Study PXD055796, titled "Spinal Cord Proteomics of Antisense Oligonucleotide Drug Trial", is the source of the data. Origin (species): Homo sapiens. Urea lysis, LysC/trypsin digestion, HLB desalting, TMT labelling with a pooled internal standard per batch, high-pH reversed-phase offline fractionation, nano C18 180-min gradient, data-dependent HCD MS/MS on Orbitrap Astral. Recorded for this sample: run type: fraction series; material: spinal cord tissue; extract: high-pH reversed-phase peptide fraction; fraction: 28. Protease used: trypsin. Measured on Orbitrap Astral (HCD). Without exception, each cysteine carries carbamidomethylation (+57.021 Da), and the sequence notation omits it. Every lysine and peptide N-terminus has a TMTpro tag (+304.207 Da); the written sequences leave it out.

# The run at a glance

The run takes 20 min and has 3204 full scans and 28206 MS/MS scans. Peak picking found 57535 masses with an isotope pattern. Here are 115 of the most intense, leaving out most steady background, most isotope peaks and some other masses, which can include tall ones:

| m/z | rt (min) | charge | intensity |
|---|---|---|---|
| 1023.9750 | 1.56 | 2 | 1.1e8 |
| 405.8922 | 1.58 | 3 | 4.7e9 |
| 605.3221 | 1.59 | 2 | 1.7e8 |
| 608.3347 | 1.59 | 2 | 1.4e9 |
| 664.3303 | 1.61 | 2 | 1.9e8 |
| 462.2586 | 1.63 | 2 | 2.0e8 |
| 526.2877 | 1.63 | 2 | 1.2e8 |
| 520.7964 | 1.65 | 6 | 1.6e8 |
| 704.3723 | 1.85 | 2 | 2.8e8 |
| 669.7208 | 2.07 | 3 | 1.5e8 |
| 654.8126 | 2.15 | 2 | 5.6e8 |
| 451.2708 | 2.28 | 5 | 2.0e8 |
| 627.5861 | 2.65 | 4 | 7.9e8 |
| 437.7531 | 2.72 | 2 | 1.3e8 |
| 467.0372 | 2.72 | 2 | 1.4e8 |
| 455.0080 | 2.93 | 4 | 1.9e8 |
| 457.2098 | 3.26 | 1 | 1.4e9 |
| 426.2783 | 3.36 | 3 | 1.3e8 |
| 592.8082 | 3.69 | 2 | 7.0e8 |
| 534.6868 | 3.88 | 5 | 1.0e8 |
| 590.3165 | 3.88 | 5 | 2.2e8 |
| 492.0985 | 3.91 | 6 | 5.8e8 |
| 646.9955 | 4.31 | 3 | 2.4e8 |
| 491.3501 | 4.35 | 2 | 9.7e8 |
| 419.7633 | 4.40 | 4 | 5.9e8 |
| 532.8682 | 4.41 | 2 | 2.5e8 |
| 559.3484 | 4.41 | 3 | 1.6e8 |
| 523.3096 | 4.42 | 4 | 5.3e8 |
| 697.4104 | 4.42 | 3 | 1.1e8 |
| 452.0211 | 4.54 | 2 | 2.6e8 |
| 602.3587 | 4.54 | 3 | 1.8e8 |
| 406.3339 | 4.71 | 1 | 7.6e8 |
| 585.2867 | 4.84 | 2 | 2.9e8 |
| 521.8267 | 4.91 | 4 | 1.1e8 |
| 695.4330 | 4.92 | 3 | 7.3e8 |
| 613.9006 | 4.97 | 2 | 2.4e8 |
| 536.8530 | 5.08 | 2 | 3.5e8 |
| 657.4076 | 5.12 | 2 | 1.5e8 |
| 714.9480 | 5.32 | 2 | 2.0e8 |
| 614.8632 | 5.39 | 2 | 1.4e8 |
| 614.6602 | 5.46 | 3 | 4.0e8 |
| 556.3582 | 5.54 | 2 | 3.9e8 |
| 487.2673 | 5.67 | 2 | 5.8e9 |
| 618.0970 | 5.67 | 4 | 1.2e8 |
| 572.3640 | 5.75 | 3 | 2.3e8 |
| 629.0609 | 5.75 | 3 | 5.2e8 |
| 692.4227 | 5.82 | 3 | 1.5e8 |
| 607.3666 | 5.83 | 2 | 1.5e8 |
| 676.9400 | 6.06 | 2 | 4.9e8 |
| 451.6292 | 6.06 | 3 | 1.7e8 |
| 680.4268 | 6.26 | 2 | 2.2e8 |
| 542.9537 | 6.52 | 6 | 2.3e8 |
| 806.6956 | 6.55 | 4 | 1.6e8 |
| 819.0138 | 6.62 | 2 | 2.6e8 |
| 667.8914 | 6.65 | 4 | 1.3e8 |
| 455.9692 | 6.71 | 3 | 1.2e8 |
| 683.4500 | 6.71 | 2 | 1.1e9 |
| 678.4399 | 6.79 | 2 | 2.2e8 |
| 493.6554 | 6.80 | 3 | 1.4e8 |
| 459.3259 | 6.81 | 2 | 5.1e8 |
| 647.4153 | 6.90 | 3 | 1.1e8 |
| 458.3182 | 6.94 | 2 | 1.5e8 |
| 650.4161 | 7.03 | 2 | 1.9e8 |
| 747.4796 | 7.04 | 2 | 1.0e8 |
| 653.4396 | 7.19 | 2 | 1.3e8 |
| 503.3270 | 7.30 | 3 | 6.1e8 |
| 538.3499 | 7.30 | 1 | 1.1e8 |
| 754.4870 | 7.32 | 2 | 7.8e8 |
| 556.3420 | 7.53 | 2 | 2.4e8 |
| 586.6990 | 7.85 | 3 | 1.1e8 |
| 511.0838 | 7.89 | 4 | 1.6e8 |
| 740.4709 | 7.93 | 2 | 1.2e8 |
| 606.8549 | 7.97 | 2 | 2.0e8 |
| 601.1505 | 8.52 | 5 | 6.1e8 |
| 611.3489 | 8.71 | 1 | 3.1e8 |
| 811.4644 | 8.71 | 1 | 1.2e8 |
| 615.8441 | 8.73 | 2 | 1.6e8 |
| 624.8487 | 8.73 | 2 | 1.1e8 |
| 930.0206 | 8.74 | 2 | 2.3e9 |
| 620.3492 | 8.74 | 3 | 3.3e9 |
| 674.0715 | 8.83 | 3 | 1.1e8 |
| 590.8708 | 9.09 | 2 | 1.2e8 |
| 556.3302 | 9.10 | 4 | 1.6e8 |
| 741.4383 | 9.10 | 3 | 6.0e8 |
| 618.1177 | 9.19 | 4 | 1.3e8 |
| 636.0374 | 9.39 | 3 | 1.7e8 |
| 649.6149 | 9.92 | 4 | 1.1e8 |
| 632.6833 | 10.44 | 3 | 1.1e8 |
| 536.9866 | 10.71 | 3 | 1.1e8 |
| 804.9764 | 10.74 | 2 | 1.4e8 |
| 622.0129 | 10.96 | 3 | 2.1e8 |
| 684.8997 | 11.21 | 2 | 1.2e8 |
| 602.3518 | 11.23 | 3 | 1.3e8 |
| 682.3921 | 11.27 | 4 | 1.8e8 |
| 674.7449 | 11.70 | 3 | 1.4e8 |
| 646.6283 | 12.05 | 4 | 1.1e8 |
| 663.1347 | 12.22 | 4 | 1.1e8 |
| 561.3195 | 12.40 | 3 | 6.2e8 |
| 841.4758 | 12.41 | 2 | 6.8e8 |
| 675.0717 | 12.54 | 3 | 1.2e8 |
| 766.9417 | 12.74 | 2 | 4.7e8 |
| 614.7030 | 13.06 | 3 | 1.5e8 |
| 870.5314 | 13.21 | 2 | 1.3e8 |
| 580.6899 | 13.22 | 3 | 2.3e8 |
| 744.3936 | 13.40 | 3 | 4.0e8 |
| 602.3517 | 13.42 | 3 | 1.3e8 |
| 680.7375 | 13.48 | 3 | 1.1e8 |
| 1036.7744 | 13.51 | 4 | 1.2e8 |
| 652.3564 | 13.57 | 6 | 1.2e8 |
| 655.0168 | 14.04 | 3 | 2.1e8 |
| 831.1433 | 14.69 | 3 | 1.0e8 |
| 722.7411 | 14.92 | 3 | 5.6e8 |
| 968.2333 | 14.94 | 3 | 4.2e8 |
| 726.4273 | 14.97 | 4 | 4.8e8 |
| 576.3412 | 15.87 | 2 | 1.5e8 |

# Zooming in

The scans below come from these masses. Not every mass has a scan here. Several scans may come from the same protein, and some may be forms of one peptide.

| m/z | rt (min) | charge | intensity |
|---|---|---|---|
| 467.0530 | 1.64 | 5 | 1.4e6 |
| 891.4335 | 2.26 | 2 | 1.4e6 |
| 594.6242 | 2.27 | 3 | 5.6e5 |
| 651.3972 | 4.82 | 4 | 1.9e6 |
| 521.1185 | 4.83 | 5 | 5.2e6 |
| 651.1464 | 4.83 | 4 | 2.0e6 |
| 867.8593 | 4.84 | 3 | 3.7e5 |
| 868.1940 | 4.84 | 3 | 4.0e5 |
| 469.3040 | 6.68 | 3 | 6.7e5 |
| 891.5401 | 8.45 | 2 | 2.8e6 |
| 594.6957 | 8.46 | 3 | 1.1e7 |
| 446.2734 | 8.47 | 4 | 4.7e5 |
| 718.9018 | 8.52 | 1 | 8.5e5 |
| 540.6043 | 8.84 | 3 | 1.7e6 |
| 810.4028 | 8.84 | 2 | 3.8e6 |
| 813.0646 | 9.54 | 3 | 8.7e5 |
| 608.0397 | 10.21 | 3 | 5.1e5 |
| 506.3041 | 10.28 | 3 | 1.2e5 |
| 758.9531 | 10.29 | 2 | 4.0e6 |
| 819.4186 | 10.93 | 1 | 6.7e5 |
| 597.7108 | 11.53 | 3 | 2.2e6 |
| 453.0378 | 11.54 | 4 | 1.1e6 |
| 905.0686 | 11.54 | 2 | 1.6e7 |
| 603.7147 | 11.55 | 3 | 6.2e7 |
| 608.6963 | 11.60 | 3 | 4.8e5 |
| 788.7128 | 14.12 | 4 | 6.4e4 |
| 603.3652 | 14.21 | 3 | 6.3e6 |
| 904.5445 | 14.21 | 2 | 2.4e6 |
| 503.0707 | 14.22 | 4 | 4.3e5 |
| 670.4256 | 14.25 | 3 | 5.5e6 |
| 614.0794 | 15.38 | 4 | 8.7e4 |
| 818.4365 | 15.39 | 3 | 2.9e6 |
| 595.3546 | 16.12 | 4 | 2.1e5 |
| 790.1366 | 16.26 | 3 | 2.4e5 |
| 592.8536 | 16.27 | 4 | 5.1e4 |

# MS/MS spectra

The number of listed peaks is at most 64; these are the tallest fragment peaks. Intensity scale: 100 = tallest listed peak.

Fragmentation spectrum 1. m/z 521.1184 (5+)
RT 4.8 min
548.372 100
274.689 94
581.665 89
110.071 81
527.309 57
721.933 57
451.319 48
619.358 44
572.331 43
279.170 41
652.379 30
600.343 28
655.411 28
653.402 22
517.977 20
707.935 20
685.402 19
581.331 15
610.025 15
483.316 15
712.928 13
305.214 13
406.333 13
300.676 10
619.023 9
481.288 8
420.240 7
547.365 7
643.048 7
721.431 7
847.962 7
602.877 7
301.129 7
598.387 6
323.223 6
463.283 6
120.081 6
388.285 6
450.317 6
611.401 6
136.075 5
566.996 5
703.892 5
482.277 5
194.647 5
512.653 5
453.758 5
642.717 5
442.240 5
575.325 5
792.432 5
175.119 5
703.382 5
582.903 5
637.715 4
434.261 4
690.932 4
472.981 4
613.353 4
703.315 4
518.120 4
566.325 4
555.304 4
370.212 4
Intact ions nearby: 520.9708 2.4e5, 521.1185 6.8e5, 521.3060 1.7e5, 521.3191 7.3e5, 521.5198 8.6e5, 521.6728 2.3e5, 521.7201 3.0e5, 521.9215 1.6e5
Annotated peaks: y1 = 451.319, y2 = 548.372, y2 2+ = 274.689, b1 = 420.240, b3 2+ = 483.316, b6 2+ = 602.877, b7 2+ = 653.402, b8 2+ = 721.933, b9 3+ = 527.309, b10 3+ = 581.665, b11 3+ = 619.358, b12 3+ = 652.379, b13 3+ = 685.402, b8-H2O 2+ = 712.928, internal-HY = 301.129, imm(H) = 110.071, imm(Y) = 136.075, whole tag = 305.214
Peptide matches:
1) DIKPAATHHYLVVPK (confidence 0.99)
Source protein: Adenosine 5'-monophosphoramidase HINT3 (HINT3, Q9NQE9)

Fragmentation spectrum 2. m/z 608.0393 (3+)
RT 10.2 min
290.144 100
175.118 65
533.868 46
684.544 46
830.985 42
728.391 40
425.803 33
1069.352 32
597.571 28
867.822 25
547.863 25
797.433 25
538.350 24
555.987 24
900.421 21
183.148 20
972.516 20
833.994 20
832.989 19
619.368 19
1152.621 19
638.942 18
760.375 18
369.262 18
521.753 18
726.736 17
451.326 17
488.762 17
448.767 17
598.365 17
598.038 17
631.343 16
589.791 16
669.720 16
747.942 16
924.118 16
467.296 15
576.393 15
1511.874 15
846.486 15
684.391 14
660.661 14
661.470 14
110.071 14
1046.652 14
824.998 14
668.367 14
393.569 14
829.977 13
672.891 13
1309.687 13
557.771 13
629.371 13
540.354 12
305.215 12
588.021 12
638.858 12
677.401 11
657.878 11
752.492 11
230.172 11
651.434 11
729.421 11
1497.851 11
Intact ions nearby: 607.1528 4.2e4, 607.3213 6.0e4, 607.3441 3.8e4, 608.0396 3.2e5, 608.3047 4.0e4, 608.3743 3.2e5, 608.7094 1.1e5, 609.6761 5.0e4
Annotated peaks: y1 = 175.118, y2 = 290.144, y5 = 631.343, y6 = 728.391, y8 = 972.516, b1 2+ = 369.262, b2 2+ = 425.803, b4 2+ = 547.863, whole tag = 305.215
Peptide matches:
1) KLPFPIIDDR (confidence 0.99)
Source protein: Peroxiredoxin-6 (PRDX6, P30041)

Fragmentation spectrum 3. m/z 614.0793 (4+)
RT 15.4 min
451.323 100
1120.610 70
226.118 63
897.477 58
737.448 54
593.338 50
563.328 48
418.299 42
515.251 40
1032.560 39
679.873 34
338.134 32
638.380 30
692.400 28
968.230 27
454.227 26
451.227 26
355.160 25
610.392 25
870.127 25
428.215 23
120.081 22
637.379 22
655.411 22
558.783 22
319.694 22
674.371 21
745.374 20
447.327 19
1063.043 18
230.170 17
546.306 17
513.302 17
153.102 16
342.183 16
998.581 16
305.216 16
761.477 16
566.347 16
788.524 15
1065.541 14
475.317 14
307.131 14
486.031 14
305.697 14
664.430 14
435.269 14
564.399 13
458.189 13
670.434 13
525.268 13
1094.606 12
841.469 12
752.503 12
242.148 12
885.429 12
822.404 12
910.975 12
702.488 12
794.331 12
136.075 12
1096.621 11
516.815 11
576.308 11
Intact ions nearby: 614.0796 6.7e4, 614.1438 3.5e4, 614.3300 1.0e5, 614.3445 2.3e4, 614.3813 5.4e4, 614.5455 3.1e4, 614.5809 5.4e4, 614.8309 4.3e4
Annotated peaks: y3 = 435.269, y4 = 563.328, y8 = 1032.560, b1 = 418.299, b2 = 475.317, b3 = 638.380, b4 = 737.448, b5 = 897.477, y4-NH3 = 546.306, a2 = 447.327, internal-PML = 342.183, internal-PQE = 355.160, internal-QEVA = 428.215, internal-PQEV = 454.227, internal-PQEVA = 525.268, imm(F) = 120.081, imm(Y) = 136.075
Peptide matches:
1) LGYVCPQEVAPMLQQFIR (confidence 0.90)
Source protein: Transportin-1 (TNPO1, Q92973) (or a close relative)

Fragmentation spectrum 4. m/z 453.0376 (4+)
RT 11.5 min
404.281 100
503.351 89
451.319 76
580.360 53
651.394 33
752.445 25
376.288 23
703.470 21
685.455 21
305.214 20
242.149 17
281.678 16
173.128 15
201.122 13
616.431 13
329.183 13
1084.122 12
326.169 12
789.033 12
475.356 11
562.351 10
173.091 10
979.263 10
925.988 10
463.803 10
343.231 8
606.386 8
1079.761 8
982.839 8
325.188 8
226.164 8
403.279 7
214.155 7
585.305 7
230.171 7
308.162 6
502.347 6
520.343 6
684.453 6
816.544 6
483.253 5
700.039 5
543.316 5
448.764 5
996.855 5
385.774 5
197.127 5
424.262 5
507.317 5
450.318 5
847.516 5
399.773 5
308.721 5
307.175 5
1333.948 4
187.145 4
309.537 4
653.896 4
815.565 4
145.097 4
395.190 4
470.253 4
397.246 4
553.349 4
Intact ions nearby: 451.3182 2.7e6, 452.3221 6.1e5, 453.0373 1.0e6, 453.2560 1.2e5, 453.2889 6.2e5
Annotated peaks: y1 = 451.319, y1 2+ = 226.164, y2 = 580.360, y3 = 651.394, y4 = 752.445, y9 2+ = 653.896, b1 = 404.281, b2 = 503.351, b3 = 616.431, b4 = 703.470, b5 = 816.544, y2-H2O = 562.351, y2-H2O 2+ = 281.678, y5-H2O = 847.516, y5-H2O 2+ = 424.262, b4-H2O = 685.455, a1 = 376.288, a2 = 475.356, internal-TA-CO = 145.097, internal-TA = 173.091, internal-IS-CO = 173.128, internal-IS = 201.122, internal-LQ-CO = 214.155, internal-LQ = 242.149, internal-SLQ = 329.183, whole tag = 305.214
Peptide matches:
1) VVISLQLTAEK (confidence 0.99)
Source protein: Peroxiredoxin-6 (PRDX6, P30041)

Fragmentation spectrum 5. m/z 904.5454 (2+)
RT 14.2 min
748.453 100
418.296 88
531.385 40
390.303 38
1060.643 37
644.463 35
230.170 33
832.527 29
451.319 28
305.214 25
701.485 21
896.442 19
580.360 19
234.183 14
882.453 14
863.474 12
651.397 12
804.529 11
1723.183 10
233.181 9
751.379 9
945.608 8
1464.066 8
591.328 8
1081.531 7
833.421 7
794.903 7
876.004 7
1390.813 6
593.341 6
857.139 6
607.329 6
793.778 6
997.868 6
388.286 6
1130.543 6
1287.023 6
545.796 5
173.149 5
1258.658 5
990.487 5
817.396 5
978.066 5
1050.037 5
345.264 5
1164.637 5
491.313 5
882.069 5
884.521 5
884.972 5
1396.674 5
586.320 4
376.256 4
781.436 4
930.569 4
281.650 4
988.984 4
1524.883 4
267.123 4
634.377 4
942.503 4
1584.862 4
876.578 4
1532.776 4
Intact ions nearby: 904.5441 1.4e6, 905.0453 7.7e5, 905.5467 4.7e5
Annotated peaks: y1 = 451.319, y2 = 580.360, y3 = 651.397, y4 = 748.453, y5 = 863.474, y8 = 1164.637, y10 = 1390.813, b1 = 418.296, b2 = 531.385, b3 = 644.463, b4 = 701.485, b5 = 832.527, b6 = 945.608, b7 = 1060.643, y3-NH3 = 634.377, y7-NH3 2+ = 545.796, a1 = 390.303, a5 = 804.529, whole tag = 305.214
Peptide matches:
1) ILLGMLDPAEK (confidence 0.99)
Source protein: Peroxiredoxin-6 (PRDX6, P30041)

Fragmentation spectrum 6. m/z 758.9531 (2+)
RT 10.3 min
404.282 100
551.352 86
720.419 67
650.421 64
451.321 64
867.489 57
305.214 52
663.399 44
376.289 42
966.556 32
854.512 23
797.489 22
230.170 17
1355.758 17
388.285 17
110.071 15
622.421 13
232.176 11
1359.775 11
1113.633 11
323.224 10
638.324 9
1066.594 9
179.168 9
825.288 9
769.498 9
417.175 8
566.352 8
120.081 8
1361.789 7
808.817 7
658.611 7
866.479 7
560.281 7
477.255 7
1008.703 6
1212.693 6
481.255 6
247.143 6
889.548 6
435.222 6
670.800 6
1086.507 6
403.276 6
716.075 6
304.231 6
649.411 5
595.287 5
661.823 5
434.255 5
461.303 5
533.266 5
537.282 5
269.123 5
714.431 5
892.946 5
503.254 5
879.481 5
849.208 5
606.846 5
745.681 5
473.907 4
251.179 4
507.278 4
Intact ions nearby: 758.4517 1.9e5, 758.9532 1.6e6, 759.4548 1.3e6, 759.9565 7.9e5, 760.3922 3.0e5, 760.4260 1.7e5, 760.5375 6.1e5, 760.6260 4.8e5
Annotated peaks: y1 = 451.321, y2 = 566.352, y3 = 663.399, y4 = 720.419, y5 = 867.489, y5 2+ = 434.255, y6 = 966.556, y7 = 1113.633, b1 = 404.282, b2 = 551.352, b3 = 650.421, b4 = 797.489, b5 = 854.512, b7 = 1066.594, a1 = 376.289, a3 = 622.421, a4 = 769.498, internal-FV = 247.143, internal-FGPD = 417.175, imm(F) = 120.081, whole tag = 305.214
Peptide matches:
1) VFVFGPDK (confidence 0.99)
Source protein: Peroxiredoxin-6 (PRDX6, P30041)

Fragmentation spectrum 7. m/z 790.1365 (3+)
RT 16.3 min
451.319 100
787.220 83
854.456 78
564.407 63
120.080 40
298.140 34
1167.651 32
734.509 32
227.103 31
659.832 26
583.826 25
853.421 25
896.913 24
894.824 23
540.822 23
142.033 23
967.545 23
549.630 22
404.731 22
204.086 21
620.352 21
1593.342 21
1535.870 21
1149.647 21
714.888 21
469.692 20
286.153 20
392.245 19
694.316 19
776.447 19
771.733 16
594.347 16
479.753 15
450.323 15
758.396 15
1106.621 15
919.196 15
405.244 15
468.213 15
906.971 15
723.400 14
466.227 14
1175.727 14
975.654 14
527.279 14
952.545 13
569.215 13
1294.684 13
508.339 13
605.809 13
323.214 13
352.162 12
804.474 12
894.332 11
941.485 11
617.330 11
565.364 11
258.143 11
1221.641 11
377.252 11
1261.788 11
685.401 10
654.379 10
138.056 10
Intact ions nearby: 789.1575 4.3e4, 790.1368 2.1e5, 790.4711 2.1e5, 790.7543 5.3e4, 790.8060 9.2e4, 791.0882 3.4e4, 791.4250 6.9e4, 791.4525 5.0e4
Annotated peaks: y1 = 451.319, y2 = 564.407, y4 = 734.509, y7 = 975.654, b1 = 392.245, b3 = 620.352, b5 = 854.456, b6 = 967.545, b8 = 1167.651, b8-H2O = 1149.647, internal-PEA = 298.140, imm(F) = 120.080
Peptide matches:
1) SLDSFLLSPEAAVGLLK (confidence 0.99)
Source protein: Transportin-3 (TNPO3, Q9Y5L0)

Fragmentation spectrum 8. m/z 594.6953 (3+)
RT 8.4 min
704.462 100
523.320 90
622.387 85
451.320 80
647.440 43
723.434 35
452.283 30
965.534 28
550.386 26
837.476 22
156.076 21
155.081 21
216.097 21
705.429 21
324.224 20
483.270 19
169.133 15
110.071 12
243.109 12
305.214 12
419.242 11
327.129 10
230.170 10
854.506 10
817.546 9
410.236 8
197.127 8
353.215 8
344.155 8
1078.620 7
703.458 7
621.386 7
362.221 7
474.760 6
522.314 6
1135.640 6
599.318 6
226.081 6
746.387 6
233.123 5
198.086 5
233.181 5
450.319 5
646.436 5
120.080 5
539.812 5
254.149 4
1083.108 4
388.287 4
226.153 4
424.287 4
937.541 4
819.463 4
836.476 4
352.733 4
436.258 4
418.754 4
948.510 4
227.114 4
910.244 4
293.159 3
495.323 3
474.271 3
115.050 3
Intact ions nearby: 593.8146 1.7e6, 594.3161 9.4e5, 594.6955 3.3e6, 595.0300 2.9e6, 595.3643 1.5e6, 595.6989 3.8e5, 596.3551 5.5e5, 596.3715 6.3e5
Annotated peaks: y1 = 451.320, y2 = 550.386, y3 = 647.440, y3 2+ = 324.224, y4 = 704.462, y4 2+ = 352.733, y5 = 817.546, b1 = 452.283, b2 = 523.320, b3 = 622.387, b4 = 723.434, b5 = 837.476, b6 = 965.534, b7 = 1078.620, b8 = 1135.640, b4-H2O = 705.429, b5-H2O = 819.463, b6-NH3 = 948.510, a1 = 424.287, a2 = 495.323, a6 = 937.541, internal-GP = 155.081, internal-PV-CO = 169.133, internal-PV = 197.127, internal-TN-H2O = 198.086, internal-TN = 216.097, internal-NQ = 243.109, internal-GPV = 254.149, internal-TNQ = 344.155, imm(F) = 120.080, whole tag = 305.214
Peptide matches:
1) FAVTNQIGPVK (confidence 0.99)
Source protein: Isoform 2 of Nidogen-2 (NID2, Q14112-2) (or a close relative)

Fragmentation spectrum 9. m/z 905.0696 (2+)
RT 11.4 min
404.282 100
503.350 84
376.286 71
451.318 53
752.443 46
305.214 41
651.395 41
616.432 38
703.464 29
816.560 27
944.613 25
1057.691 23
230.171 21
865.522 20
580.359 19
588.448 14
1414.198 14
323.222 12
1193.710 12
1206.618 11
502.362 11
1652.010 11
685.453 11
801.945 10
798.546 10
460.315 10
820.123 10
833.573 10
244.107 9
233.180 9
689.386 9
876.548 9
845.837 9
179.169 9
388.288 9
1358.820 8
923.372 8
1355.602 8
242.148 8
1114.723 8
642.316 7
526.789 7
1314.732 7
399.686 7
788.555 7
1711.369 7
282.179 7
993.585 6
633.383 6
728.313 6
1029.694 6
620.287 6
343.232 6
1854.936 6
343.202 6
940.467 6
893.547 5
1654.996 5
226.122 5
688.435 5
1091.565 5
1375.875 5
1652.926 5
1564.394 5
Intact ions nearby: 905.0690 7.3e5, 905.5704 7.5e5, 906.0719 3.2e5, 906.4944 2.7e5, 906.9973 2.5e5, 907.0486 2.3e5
The same neutral mass as scan 4, at another charge and at about the same time. Recurring here: scan 4's b1, b2, b3, b4, y1, y2, y3 and y4.
Annotated peaks: y1 = 451.318, y2 = 580.359, y3 = 651.395, y4 = 752.443, y5 = 865.522, y6 = 993.585, y8 = 1193.710, b1 = 404.282, b2 = 503.350, b3 = 616.432, b4 = 703.464, b6 = 944.613, b7 = 1057.691, b10 = 1358.820, y3-H2O = 633.383, b4-H2O = 685.453, b5-H2O = 798.546, a1 = 376.286, a7 = 1029.694, internal-LQ = 242.148, whole tag = 305.214
Peptide matches:
1) VVISLQLTAEK (confidence 0.99)
Source protein: Peroxiredoxin-6 (PRDX6, P30041)

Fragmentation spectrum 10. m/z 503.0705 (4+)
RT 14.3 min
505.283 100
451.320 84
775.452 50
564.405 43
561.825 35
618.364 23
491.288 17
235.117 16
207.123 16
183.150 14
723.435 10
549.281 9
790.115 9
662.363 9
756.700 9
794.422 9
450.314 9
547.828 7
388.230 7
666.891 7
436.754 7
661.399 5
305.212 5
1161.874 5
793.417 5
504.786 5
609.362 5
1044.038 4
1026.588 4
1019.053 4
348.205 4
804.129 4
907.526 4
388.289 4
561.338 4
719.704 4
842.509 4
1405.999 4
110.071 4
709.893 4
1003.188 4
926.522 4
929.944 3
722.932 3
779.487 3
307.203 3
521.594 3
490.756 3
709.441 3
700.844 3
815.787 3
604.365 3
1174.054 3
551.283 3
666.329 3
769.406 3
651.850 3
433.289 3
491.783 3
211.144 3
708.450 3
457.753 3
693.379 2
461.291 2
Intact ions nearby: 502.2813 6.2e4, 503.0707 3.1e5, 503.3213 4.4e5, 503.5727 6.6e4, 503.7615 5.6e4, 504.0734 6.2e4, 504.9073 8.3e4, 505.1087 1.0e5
Annotated peaks: y1 = 451.320, y2 = 564.405, b2 = 549.281, b3 = 662.363, b4 = 775.452, b6 2+ = 505.283, b7 2+ = 561.825, b8 2+ = 618.364, b9 2+ = 666.891, b10 2+ = 723.435, b8-H2O 2+ = 609.362, internal-LP-CO = 183.150, internal-PH-CO = 207.123, internal-LP = 211.144, internal-PH = 235.117, imm(H) = 110.071, whole tag = 305.212
Peptide matches:
1) DELLPHILPLLK (confidence 0.99)
Source protein: Transportin-1 (TNPO1, Q92973)

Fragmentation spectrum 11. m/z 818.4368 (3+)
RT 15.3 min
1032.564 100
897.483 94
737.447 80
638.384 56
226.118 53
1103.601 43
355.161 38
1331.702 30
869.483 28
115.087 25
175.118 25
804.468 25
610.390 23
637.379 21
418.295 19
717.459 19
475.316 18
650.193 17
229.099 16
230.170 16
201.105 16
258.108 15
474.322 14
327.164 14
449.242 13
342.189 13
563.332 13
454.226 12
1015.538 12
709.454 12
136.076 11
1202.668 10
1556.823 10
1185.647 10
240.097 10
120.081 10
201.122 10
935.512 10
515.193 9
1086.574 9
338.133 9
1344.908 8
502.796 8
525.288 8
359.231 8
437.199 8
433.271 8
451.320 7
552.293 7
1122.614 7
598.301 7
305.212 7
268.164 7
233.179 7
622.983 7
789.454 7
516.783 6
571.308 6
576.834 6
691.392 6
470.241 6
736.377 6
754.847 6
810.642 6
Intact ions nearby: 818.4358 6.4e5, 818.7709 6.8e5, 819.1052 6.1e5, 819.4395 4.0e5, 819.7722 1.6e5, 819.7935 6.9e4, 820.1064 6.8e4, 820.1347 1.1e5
The same neutral mass as scan 3, in a different charge state and at about the same time. The peaks in common include scan 3's b1, b2, b3, b4, b5, y4 and y8.
Annotated peaks: y1 = 175.118, y4 = 563.332, y5 = 691.392, y6 = 804.468, y7 = 935.512, y8 = 1032.564, y8 2+ = 516.783, y9 = 1103.601, y10 = 1202.668, y11 = 1331.702, y13 = 1556.823, b1 = 418.295, b2 = 475.316, b3 = 638.384, b4 = 737.447, b5 = 897.483, b7 = 1122.614, y8-NH3 = 1015.538, y9-NH3 = 1086.574, y10-NH3 = 1185.647, a3 = 610.390, a4 = 709.454, a5 = 869.483, internal-PM-CO = 201.105, internal-PQ = 226.118, internal-PM = 229.099, internal-QE-H2O = 240.097, internal-QE = 258.108, internal-VAP = 268.164, internal-PQE = 355.161, internal-PQEV = 454.226, internal-PMLQ = 470.241, internal-CPQE = 515.193, internal-PMLQQ = 598.301, imm(F) = 120.081, imm(Y) = 136.076, whole tag = 305.212
Peptide matches:
1) LGYVCPQEVAPMLQQFIR (confidence 0.99)
Source protein: Transportin-1 (TNPO1, Q92973) (or a close relative)

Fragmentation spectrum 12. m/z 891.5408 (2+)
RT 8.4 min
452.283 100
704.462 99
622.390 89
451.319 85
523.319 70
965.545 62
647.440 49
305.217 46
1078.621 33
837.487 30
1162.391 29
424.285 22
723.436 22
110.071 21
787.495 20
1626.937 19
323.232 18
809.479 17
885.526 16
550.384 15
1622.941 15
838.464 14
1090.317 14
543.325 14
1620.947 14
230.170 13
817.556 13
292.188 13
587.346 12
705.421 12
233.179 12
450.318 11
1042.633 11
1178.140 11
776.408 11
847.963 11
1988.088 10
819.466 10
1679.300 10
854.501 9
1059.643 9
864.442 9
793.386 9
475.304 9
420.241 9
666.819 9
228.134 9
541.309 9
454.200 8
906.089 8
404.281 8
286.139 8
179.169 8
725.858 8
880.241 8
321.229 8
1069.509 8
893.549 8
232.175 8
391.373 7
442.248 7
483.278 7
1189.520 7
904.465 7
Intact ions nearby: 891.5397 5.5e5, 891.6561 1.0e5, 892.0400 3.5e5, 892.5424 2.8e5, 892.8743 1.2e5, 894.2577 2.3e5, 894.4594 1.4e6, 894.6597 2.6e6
The same neutral mass as scan 8, at another charge and at about the same time. The peaks in common include scan 8's b5, b6, b7, y1, y2, y3, y4 and y5.
Annotated peaks: y1 = 451.319, y2 = 550.384, y3 = 647.440, y4 = 704.462, y5 = 817.556, y7 = 1059.643, b1 = 452.283, b2 = 523.319, b3 = 622.390, b4 = 723.436, b5 = 837.487, b6 = 965.545, b7 = 1078.621, y7-NH3 = 1042.633, b4-H2O = 705.421, b5-H2O = 819.466, a1 = 424.285, a5 = 809.479, whole tag = 305.217
Peptide matches:
1) FAVTNQIGPVK (confidence 0.99)
Source protein: Isoform 2 of Nidogen-2 (NID2, Q14112-2) (or a close relative)

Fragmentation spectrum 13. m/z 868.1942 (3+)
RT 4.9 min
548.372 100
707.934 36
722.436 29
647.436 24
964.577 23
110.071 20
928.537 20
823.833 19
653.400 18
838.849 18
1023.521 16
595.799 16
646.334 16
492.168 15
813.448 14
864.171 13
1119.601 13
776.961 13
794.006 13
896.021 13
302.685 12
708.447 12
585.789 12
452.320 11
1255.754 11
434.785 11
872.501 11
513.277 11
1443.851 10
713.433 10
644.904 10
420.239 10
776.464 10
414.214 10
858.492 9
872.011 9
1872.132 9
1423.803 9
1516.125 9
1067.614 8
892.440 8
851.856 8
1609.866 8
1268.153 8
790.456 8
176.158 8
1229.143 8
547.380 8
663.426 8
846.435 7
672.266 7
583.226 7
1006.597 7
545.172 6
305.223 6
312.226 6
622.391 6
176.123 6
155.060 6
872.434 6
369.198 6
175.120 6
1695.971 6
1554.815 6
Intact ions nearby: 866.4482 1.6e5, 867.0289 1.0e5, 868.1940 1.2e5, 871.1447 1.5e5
Annotated peaks: y2 = 548.372, y3 = 647.436, b1 = 420.239, b7 2+ = 653.400, b9 2+ = 790.456, b11 2+ = 928.537, b8-NH3 2+ = 713.433, b14-NH3 2+ = 1067.614, internal-LVV = 312.226, internal-HYL = 414.214, internal-HYLV = 513.277, imm(H) = 110.071
Peptide matches:
1) DIKPAATHHYLVVPK isolated at M+1 (confidence 0.99)
Source protein: Adenosine 5'-monophosphoramidase HINT3 (HINT3, Q9NQE9)

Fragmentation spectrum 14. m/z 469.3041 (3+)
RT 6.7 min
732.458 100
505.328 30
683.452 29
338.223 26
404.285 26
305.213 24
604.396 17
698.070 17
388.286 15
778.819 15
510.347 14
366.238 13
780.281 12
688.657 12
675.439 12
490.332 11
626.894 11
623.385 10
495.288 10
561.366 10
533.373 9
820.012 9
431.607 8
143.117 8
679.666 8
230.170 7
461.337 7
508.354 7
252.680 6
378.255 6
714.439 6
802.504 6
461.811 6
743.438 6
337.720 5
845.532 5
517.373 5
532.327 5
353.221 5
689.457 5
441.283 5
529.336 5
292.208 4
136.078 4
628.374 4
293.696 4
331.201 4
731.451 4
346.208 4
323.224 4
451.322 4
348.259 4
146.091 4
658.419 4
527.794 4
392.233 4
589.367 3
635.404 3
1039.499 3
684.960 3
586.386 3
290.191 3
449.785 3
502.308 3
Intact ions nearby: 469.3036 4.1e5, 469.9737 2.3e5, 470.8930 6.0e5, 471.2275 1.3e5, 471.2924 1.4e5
Annotated peaks: -
Peptide matches: unknown

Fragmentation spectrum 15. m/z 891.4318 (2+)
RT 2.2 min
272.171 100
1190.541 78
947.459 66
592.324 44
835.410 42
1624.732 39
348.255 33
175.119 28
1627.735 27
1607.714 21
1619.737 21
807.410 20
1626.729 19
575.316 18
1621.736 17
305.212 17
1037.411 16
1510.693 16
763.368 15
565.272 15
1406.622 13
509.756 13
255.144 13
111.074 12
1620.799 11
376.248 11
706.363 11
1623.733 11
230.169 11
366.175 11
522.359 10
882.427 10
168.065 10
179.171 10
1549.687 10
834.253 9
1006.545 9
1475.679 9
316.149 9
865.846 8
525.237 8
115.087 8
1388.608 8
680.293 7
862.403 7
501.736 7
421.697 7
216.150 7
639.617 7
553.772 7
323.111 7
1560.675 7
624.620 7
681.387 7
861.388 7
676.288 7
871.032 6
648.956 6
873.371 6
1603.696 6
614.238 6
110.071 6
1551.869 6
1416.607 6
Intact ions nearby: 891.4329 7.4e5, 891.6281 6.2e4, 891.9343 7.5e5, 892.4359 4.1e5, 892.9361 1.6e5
Annotated peaks: y1 = 175.119, y2 = 272.171, y6 = 763.368, y8 = 947.459, y10 = 1190.541, y12 = 1406.622, b1 = 376.248, b3 = 592.324, b4 = 706.363, b5 = 835.410, b11 = 1510.693, y2-NH3 = 255.144, y12-H2O = 1388.608, a1 = 348.255, a5 = 807.410, parent-H2O 2+ = 882.427, internal-PSQFSE = 676.288, whole tag = 305.212
Peptide matches:
1) ATDNEPSQFSEPR (confidence 0.99)
Source protein: EMILIN-2 (EMILIN2, Q9BXX0)

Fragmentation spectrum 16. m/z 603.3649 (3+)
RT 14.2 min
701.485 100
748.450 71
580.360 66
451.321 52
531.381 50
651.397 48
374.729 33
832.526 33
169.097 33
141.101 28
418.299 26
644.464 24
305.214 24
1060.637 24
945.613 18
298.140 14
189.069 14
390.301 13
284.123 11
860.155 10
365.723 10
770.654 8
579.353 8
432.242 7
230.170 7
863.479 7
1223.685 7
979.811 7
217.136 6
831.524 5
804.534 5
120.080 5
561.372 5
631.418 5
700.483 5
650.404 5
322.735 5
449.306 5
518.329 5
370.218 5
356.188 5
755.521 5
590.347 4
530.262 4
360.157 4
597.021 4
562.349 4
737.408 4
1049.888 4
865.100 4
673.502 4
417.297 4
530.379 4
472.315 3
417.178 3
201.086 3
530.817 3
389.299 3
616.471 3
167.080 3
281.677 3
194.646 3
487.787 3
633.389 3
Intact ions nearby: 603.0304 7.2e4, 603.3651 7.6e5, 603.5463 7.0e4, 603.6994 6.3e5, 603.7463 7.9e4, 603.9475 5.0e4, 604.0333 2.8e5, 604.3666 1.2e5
The same neutral mass as scan 5, at another charge and at about the same time. The peaks in common include that scan's b5, b6, b7, y1, y2, y3, y4 and y5.
Annotated peaks: y1 = 451.321, y2 = 580.360, y3 = 651.397, y4 = 748.450, y4 2+ = 374.729, y5 = 863.479, y5 2+ = 432.242, b1 = 418.299, b2 = 531.381, b3 = 644.464, b4 = 701.485, b5 = 832.526, b6 = 945.613, b7 = 1060.637, y2-H2O = 562.349, y2-H2O 2+ = 281.677, y3-H2O = 633.389, y4-H2O 2+ = 365.723, a1 = 390.301, a3 = 616.471, a5 = 804.534, internal-PA-CO = 141.101, internal-PA = 169.097, internal-GM = 189.069, internal-AE = 201.086, internal-DPA = 284.123, internal-PAE = 298.140, internal-MLD = 360.157, internal-GMLD = 417.178, whole tag = 305.214
Peptide matches:
1) ILLGMLDPAEK (confidence 0.99)
Source protein: Peroxiredoxin-6 (PRDX6, P30041)

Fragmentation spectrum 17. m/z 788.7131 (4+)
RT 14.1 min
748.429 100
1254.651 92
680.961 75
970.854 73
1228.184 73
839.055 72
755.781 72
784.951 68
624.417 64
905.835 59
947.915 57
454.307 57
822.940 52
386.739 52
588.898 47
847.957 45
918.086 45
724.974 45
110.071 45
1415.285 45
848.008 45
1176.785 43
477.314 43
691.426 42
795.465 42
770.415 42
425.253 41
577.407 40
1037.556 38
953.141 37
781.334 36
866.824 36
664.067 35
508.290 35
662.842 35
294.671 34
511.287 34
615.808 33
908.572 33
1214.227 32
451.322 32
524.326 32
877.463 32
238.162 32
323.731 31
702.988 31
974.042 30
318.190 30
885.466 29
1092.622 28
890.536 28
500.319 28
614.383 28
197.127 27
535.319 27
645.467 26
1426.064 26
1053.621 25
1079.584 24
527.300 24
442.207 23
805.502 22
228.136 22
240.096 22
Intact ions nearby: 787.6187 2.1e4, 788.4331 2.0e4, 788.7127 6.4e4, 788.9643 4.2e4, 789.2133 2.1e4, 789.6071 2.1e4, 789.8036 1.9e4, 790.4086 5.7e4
Annotated peaks: y1 = 451.322, y4 = 795.465, b5 = 1176.785, b5 2+ = 588.898, b6 2+ = 624.417, b7 2+ = 680.961, b14 2+ = 1053.621, b15 3+ = 748.429, y5-H2O = 890.536, b2-H2O = 500.319, imm(H) = 110.071
Peptide matches:
1) NVKLIALSIDSVEDHLAWSK isolated at M+1 (confidence 0.75)
2) none of these (confidence 0.25)
Source protein: Peroxiredoxin-6 (PRDX6, P30041), if the peptide is right

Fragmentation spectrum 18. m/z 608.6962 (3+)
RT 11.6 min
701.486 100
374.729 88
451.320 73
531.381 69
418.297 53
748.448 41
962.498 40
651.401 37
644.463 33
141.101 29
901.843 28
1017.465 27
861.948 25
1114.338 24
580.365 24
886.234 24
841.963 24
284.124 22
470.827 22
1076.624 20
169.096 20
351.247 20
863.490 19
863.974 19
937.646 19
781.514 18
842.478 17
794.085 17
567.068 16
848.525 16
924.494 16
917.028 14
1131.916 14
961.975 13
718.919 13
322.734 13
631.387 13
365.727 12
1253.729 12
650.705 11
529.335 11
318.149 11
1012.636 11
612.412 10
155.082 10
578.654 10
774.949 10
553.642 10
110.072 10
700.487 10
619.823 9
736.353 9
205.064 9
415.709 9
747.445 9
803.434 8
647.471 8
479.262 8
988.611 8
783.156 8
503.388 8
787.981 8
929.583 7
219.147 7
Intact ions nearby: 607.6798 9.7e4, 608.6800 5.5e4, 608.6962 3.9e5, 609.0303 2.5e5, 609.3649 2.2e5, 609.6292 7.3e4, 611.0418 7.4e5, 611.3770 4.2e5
Compared with scan 5, the neutral mass is about 15.99 Da heavier. Shared peaks include that scan's b2, b3, b4, y1, y2, y3, y4 and y5. Moved by the same mass: that scan's b5 to 848.525, b7 to 1076.624.
Annotated peaks: y1 = 451.320, y2 = 580.365, y3 = 651.401, y4 = 748.448, y4 2+ = 374.729, y5 = 863.490, b1 = 418.297, b2 = 531.381, b3 = 644.463, b4 = 701.486, b5 = 848.525, b7 = 1076.624, y4-H2O 2+ = 365.727, b7-CH4SO = 1012.636, a2 = 503.388, internal-PA-CO = 141.101, internal-PA = 169.096, internal-GM[+15.9949] = 205.064, internal-DPA = 284.124, internal-LGM[+15.9949] = 318.149
Peptide matches:
1) ILLGM[+15.9949]LDPAEK (confidence 0.99)
Source protein: Peroxiredoxin-6 (PRDX6, P30041)

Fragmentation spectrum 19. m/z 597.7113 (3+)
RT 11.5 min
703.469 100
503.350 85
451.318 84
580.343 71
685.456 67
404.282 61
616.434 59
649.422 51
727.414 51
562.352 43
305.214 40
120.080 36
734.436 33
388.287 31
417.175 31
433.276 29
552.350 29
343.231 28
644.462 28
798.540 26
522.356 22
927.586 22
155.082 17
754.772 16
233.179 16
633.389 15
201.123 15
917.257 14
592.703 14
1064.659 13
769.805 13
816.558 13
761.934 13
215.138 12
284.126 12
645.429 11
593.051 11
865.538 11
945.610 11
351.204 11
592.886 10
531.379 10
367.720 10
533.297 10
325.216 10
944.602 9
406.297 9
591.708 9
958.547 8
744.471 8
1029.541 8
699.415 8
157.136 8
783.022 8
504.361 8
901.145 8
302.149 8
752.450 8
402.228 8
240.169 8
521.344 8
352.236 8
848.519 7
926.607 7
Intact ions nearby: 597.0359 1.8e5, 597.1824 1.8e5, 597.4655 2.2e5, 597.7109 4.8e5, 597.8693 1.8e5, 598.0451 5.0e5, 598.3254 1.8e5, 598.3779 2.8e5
Annotated peaks: -
Peptide matches: none found

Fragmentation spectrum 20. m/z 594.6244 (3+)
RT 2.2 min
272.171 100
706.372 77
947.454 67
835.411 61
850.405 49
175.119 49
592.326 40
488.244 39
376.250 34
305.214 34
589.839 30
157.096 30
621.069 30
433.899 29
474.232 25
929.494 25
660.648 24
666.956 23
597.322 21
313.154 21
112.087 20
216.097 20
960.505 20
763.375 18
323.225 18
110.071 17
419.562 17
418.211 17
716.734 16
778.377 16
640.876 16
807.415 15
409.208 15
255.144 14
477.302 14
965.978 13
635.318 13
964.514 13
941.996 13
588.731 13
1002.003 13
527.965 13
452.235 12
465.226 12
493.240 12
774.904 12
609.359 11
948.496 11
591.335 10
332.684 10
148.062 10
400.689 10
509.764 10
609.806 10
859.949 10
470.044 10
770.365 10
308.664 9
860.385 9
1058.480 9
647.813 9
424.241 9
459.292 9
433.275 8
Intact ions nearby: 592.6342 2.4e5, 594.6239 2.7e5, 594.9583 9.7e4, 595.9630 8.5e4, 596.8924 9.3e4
Same neutral mass as scan 15, in a different charge state and at about the same time. Recurring here: that scan's b1, b3, b4, b5, y1, y2, y6 and y8.
Annotated peaks: y1 = 175.119, y2 = 272.171, y4 = 488.244, y5 = 635.318, y6 = 763.375, y7 = 850.405, y8 = 947.454, y8 2+ = 474.232, b1 = 376.250, b2 = 477.302, b3 = 592.326, b4 = 706.372, b5 = 835.411, y2-NH3 = 255.144, y8-H2O 2+ = 465.226, y9-H2O = 1058.480, b2-H2O = 459.292, a5 = 807.415, internal-SQ = 216.097, imm(R-NH3) = 112.087, whole tag = 305.214
Peptide matches:
1) ATDNEPSQFSEPR (confidence 0.99)
Source protein: EMILIN-2 (EMILIN2, Q9BXX0)

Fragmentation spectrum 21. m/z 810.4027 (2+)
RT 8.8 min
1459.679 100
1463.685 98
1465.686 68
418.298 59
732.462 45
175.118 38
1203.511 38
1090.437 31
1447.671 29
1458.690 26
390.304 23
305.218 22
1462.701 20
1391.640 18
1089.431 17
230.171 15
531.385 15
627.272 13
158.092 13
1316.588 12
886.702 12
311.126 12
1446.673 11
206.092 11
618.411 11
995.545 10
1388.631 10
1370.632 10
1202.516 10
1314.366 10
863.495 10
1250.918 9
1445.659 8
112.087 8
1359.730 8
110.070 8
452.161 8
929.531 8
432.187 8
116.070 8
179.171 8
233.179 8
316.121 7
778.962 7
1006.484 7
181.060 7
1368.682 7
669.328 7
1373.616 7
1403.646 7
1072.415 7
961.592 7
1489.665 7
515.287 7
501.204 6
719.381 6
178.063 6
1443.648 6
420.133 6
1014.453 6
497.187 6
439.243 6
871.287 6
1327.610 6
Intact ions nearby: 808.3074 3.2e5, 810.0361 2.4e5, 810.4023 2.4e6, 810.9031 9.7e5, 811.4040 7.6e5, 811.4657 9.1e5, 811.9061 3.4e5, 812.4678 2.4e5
Annotated peaks: y1 = 175.118, y8 = 1089.431, y9 = 1202.516, b1 = 418.298, b2 = 531.385, b3 = 618.411, b4 = 732.462, b5 = 863.495, y1-NH3 = 158.092, y8-NH3 = 1072.415, a1 = 390.304, internal-CQY = 452.161, imm(R-NH3) = 112.087, whole tag = 305.218
Peptide matches:
1) LLSNMMCQYR (confidence 0.99)
Source protein: Proteasome subunit beta type-8 (PSMB8, P28062)

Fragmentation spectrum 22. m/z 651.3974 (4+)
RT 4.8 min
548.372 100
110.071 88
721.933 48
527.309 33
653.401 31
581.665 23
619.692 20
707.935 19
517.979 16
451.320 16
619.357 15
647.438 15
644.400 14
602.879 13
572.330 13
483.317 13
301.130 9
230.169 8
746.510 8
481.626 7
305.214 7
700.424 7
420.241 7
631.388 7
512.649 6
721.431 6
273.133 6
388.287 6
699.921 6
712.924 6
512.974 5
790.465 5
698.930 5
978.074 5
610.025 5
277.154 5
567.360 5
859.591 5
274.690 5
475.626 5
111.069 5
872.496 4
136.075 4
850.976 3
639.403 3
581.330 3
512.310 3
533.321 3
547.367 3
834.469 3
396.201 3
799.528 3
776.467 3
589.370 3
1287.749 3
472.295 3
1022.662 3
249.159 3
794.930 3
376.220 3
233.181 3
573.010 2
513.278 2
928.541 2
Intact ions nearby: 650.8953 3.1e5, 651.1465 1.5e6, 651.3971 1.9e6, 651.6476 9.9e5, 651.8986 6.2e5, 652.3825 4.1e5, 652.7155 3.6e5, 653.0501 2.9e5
Annotated peaks: y1 = 451.320, y2 = 548.372, y2 2+ = 274.690, y3 = 647.438, y4 = 746.510, y5 = 859.591, y6 = 1022.662, b1 = 420.241, b2 = 533.321, b3 2+ = 483.317, b5 2+ = 567.360, b6 2+ = 602.879, b7 2+ = 653.401, b8 2+ = 721.933, b8 3+ = 481.626, b9 2+ = 790.465, b9 3+ = 527.309, b10 3+ = 581.665, b11 2+ = 928.541, b11 3+ = 619.357, b12 2+ = 978.074, b7-H2O 2+ = 644.400, b8-H2O 2+ = 712.924, internal-YL-CO = 249.159, internal-HY-CO = 273.133, internal-YL = 277.154, internal-HY = 301.130, internal-YLV = 376.220, internal-HYLV = 513.278, imm(H) = 110.071, imm(Y) = 136.075, whole tag = 305.214, b11 3+ isotope = 619.692
Peptide matches:
1) DIKPAATHHYLVVPK isolated at M+1 (confidence 0.99)
Source protein: Adenosine 5'-monophosphoramidase HINT3 (HINT3, Q9NQE9)

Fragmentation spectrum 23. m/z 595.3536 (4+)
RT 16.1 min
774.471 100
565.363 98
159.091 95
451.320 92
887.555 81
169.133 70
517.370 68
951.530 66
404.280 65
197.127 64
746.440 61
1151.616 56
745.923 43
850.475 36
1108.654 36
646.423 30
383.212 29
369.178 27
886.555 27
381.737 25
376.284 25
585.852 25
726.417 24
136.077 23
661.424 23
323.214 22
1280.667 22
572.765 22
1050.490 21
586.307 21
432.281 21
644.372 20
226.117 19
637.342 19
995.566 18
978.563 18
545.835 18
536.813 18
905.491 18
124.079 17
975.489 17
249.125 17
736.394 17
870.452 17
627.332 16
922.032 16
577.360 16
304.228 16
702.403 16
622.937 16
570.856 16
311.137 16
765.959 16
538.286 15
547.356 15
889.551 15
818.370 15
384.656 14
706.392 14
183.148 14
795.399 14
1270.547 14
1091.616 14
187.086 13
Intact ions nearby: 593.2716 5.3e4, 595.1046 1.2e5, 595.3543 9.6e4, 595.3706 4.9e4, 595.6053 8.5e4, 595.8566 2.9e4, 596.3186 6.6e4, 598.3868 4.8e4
Annotated peaks: y1 = 451.320, y2 = 565.363, y6 = 995.566, y7 = 1108.654, y10 2+ = 745.923, b1 = 404.280, b2 = 517.370, b4 = 774.471, b5 = 887.555, y2-H2O = 547.356, y3-NH3 = 661.424, y4-NH3 2+ = 381.737, y7-NH3 = 1091.616, y7-H2O 2+ = 545.835, y9-NH3 2+ = 644.372, y13-H2O 2+ = 922.032, y14-H2O 2+ = 978.563, a1 = 376.284, internal-PV-CO = 169.133, internal-PV = 197.127, internal-PVLSET = 627.332, imm(W) = 159.091
Peptide matches:
1) VIQEIWPVLSETLNK isolated at M+1 (confidence 0.99)
Source protein: Transportin-3 (TNPO3, Q9Y5L0)

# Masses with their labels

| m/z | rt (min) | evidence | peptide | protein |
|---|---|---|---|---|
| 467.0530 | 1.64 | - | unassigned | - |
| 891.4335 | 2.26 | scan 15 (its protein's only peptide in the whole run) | ATDNEPSQFSEPR | EMILIN2 (rests on one peptide) |
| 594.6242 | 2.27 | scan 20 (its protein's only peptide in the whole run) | ATDNEPSQFSEPR | EMILIN2 (rests on one peptide) |
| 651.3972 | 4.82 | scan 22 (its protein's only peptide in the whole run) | DIKPAATHHYLVVPK isolated at M+1 | HINT3 (rests on one peptide) |
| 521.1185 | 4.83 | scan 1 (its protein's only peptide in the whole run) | DIKPAATHHYLVVPK | HINT3 (rests on one peptide) |
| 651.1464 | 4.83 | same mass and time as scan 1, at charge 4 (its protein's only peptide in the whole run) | DIKPAATHHYLVVPK | HINT3 (rests on one peptide) |
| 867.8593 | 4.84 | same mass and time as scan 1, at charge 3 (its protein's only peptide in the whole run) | DIKPAATHHYLVVPK | HINT3 (rests on one peptide) |
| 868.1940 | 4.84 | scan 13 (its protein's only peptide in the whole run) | DIKPAATHHYLVVPK isolated at M+1 | HINT3 (rests on one peptide) |
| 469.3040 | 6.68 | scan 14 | unassigned | - |
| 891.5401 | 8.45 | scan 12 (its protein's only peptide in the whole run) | FAVTNQIGPVK | NID2 (or a close relative) (rests on one peptide) |
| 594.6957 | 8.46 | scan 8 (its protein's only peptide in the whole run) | FAVTNQIGPVK | NID2 (or a close relative) (rests on one peptide) |
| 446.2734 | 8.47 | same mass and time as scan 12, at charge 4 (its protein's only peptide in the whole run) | FAVTNQIGPVK | NID2 (or a close relative) (rests on one peptide) |
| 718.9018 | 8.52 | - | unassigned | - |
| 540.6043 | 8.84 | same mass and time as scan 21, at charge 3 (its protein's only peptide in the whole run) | LLSNMMCQYR | PSMB8 (rests on one peptide) |
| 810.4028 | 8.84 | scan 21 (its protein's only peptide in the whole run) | LLSNMMCQYR | PSMB8 (rests on one peptide) |
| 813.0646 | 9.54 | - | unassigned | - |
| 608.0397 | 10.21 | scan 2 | KLPFPIIDDR | PRDX6 |
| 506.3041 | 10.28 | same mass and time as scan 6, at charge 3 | VFVFGPDK | PRDX6 |
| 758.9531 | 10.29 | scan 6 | VFVFGPDK | PRDX6 |
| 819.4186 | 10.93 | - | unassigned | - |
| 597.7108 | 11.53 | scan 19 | unassigned | - |
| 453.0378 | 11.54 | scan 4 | VVISLQLTAEK | PRDX6 |
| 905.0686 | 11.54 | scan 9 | VVISLQLTAEK | PRDX6 |
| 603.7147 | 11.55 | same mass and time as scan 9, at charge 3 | VVISLQLTAEK | PRDX6 |
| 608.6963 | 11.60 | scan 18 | ILLGM[+15.9949]LDPAEK | PRDX6 |
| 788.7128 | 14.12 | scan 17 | NVKLIALSIDSVEDHLAWSK isolated at M+1 (uncertain) | PRDX6, if the peptide is right |
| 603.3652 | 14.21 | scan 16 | ILLGMLDPAEK | PRDX6 |
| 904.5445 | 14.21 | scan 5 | ILLGMLDPAEK | PRDX6 |
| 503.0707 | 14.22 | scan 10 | DELLPHILPLLK | TNPO1 |
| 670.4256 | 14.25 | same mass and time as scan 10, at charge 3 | DELLPHILPLLK | TNPO1 |
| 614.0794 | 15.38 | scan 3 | LGYVCPQEVAPMLQQFIR | TNPO1 (or a close relative) |
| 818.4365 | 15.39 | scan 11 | LGYVCPQEVAPMLQQFIR | TNPO1 (or a close relative) |
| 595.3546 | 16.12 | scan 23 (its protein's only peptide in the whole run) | VIQEIWPVLSETLNK isolated at M+1 | TNPO3 (rests on one peptide) |
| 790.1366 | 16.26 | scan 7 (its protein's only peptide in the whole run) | SLDSFLLSPEAAVGLLK | TNPO3 (rests on one peptide) |
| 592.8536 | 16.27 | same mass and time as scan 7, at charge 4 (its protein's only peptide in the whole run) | SLDSFLLSPEAAVGLLK | TNPO3 (rests on one peptide) |

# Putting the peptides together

- Scans 2, 4, 5, 6, 9, 16 and 18: 4 peptides of Peroxiredoxin-6 (PRDX6, P30041). These scans cover residues 97-106, 112-122, 134-141 and 163-173 of its 224 residues. Scan 17 may belong here too.
- Scans 3, 10 and 11: 2 peptides of Transportin-1 (TNPO1, Q92973). These scans cover residues 400-411 and 786-803 of its 898 residues. 1 of the peptides could also come from a close relative.
- Scans 7 and 23: 2 peptides of Transportin-3 (TNPO3, Q9Y5L0). These scans cover residues 547-563 and 637-651 of its 923 residues.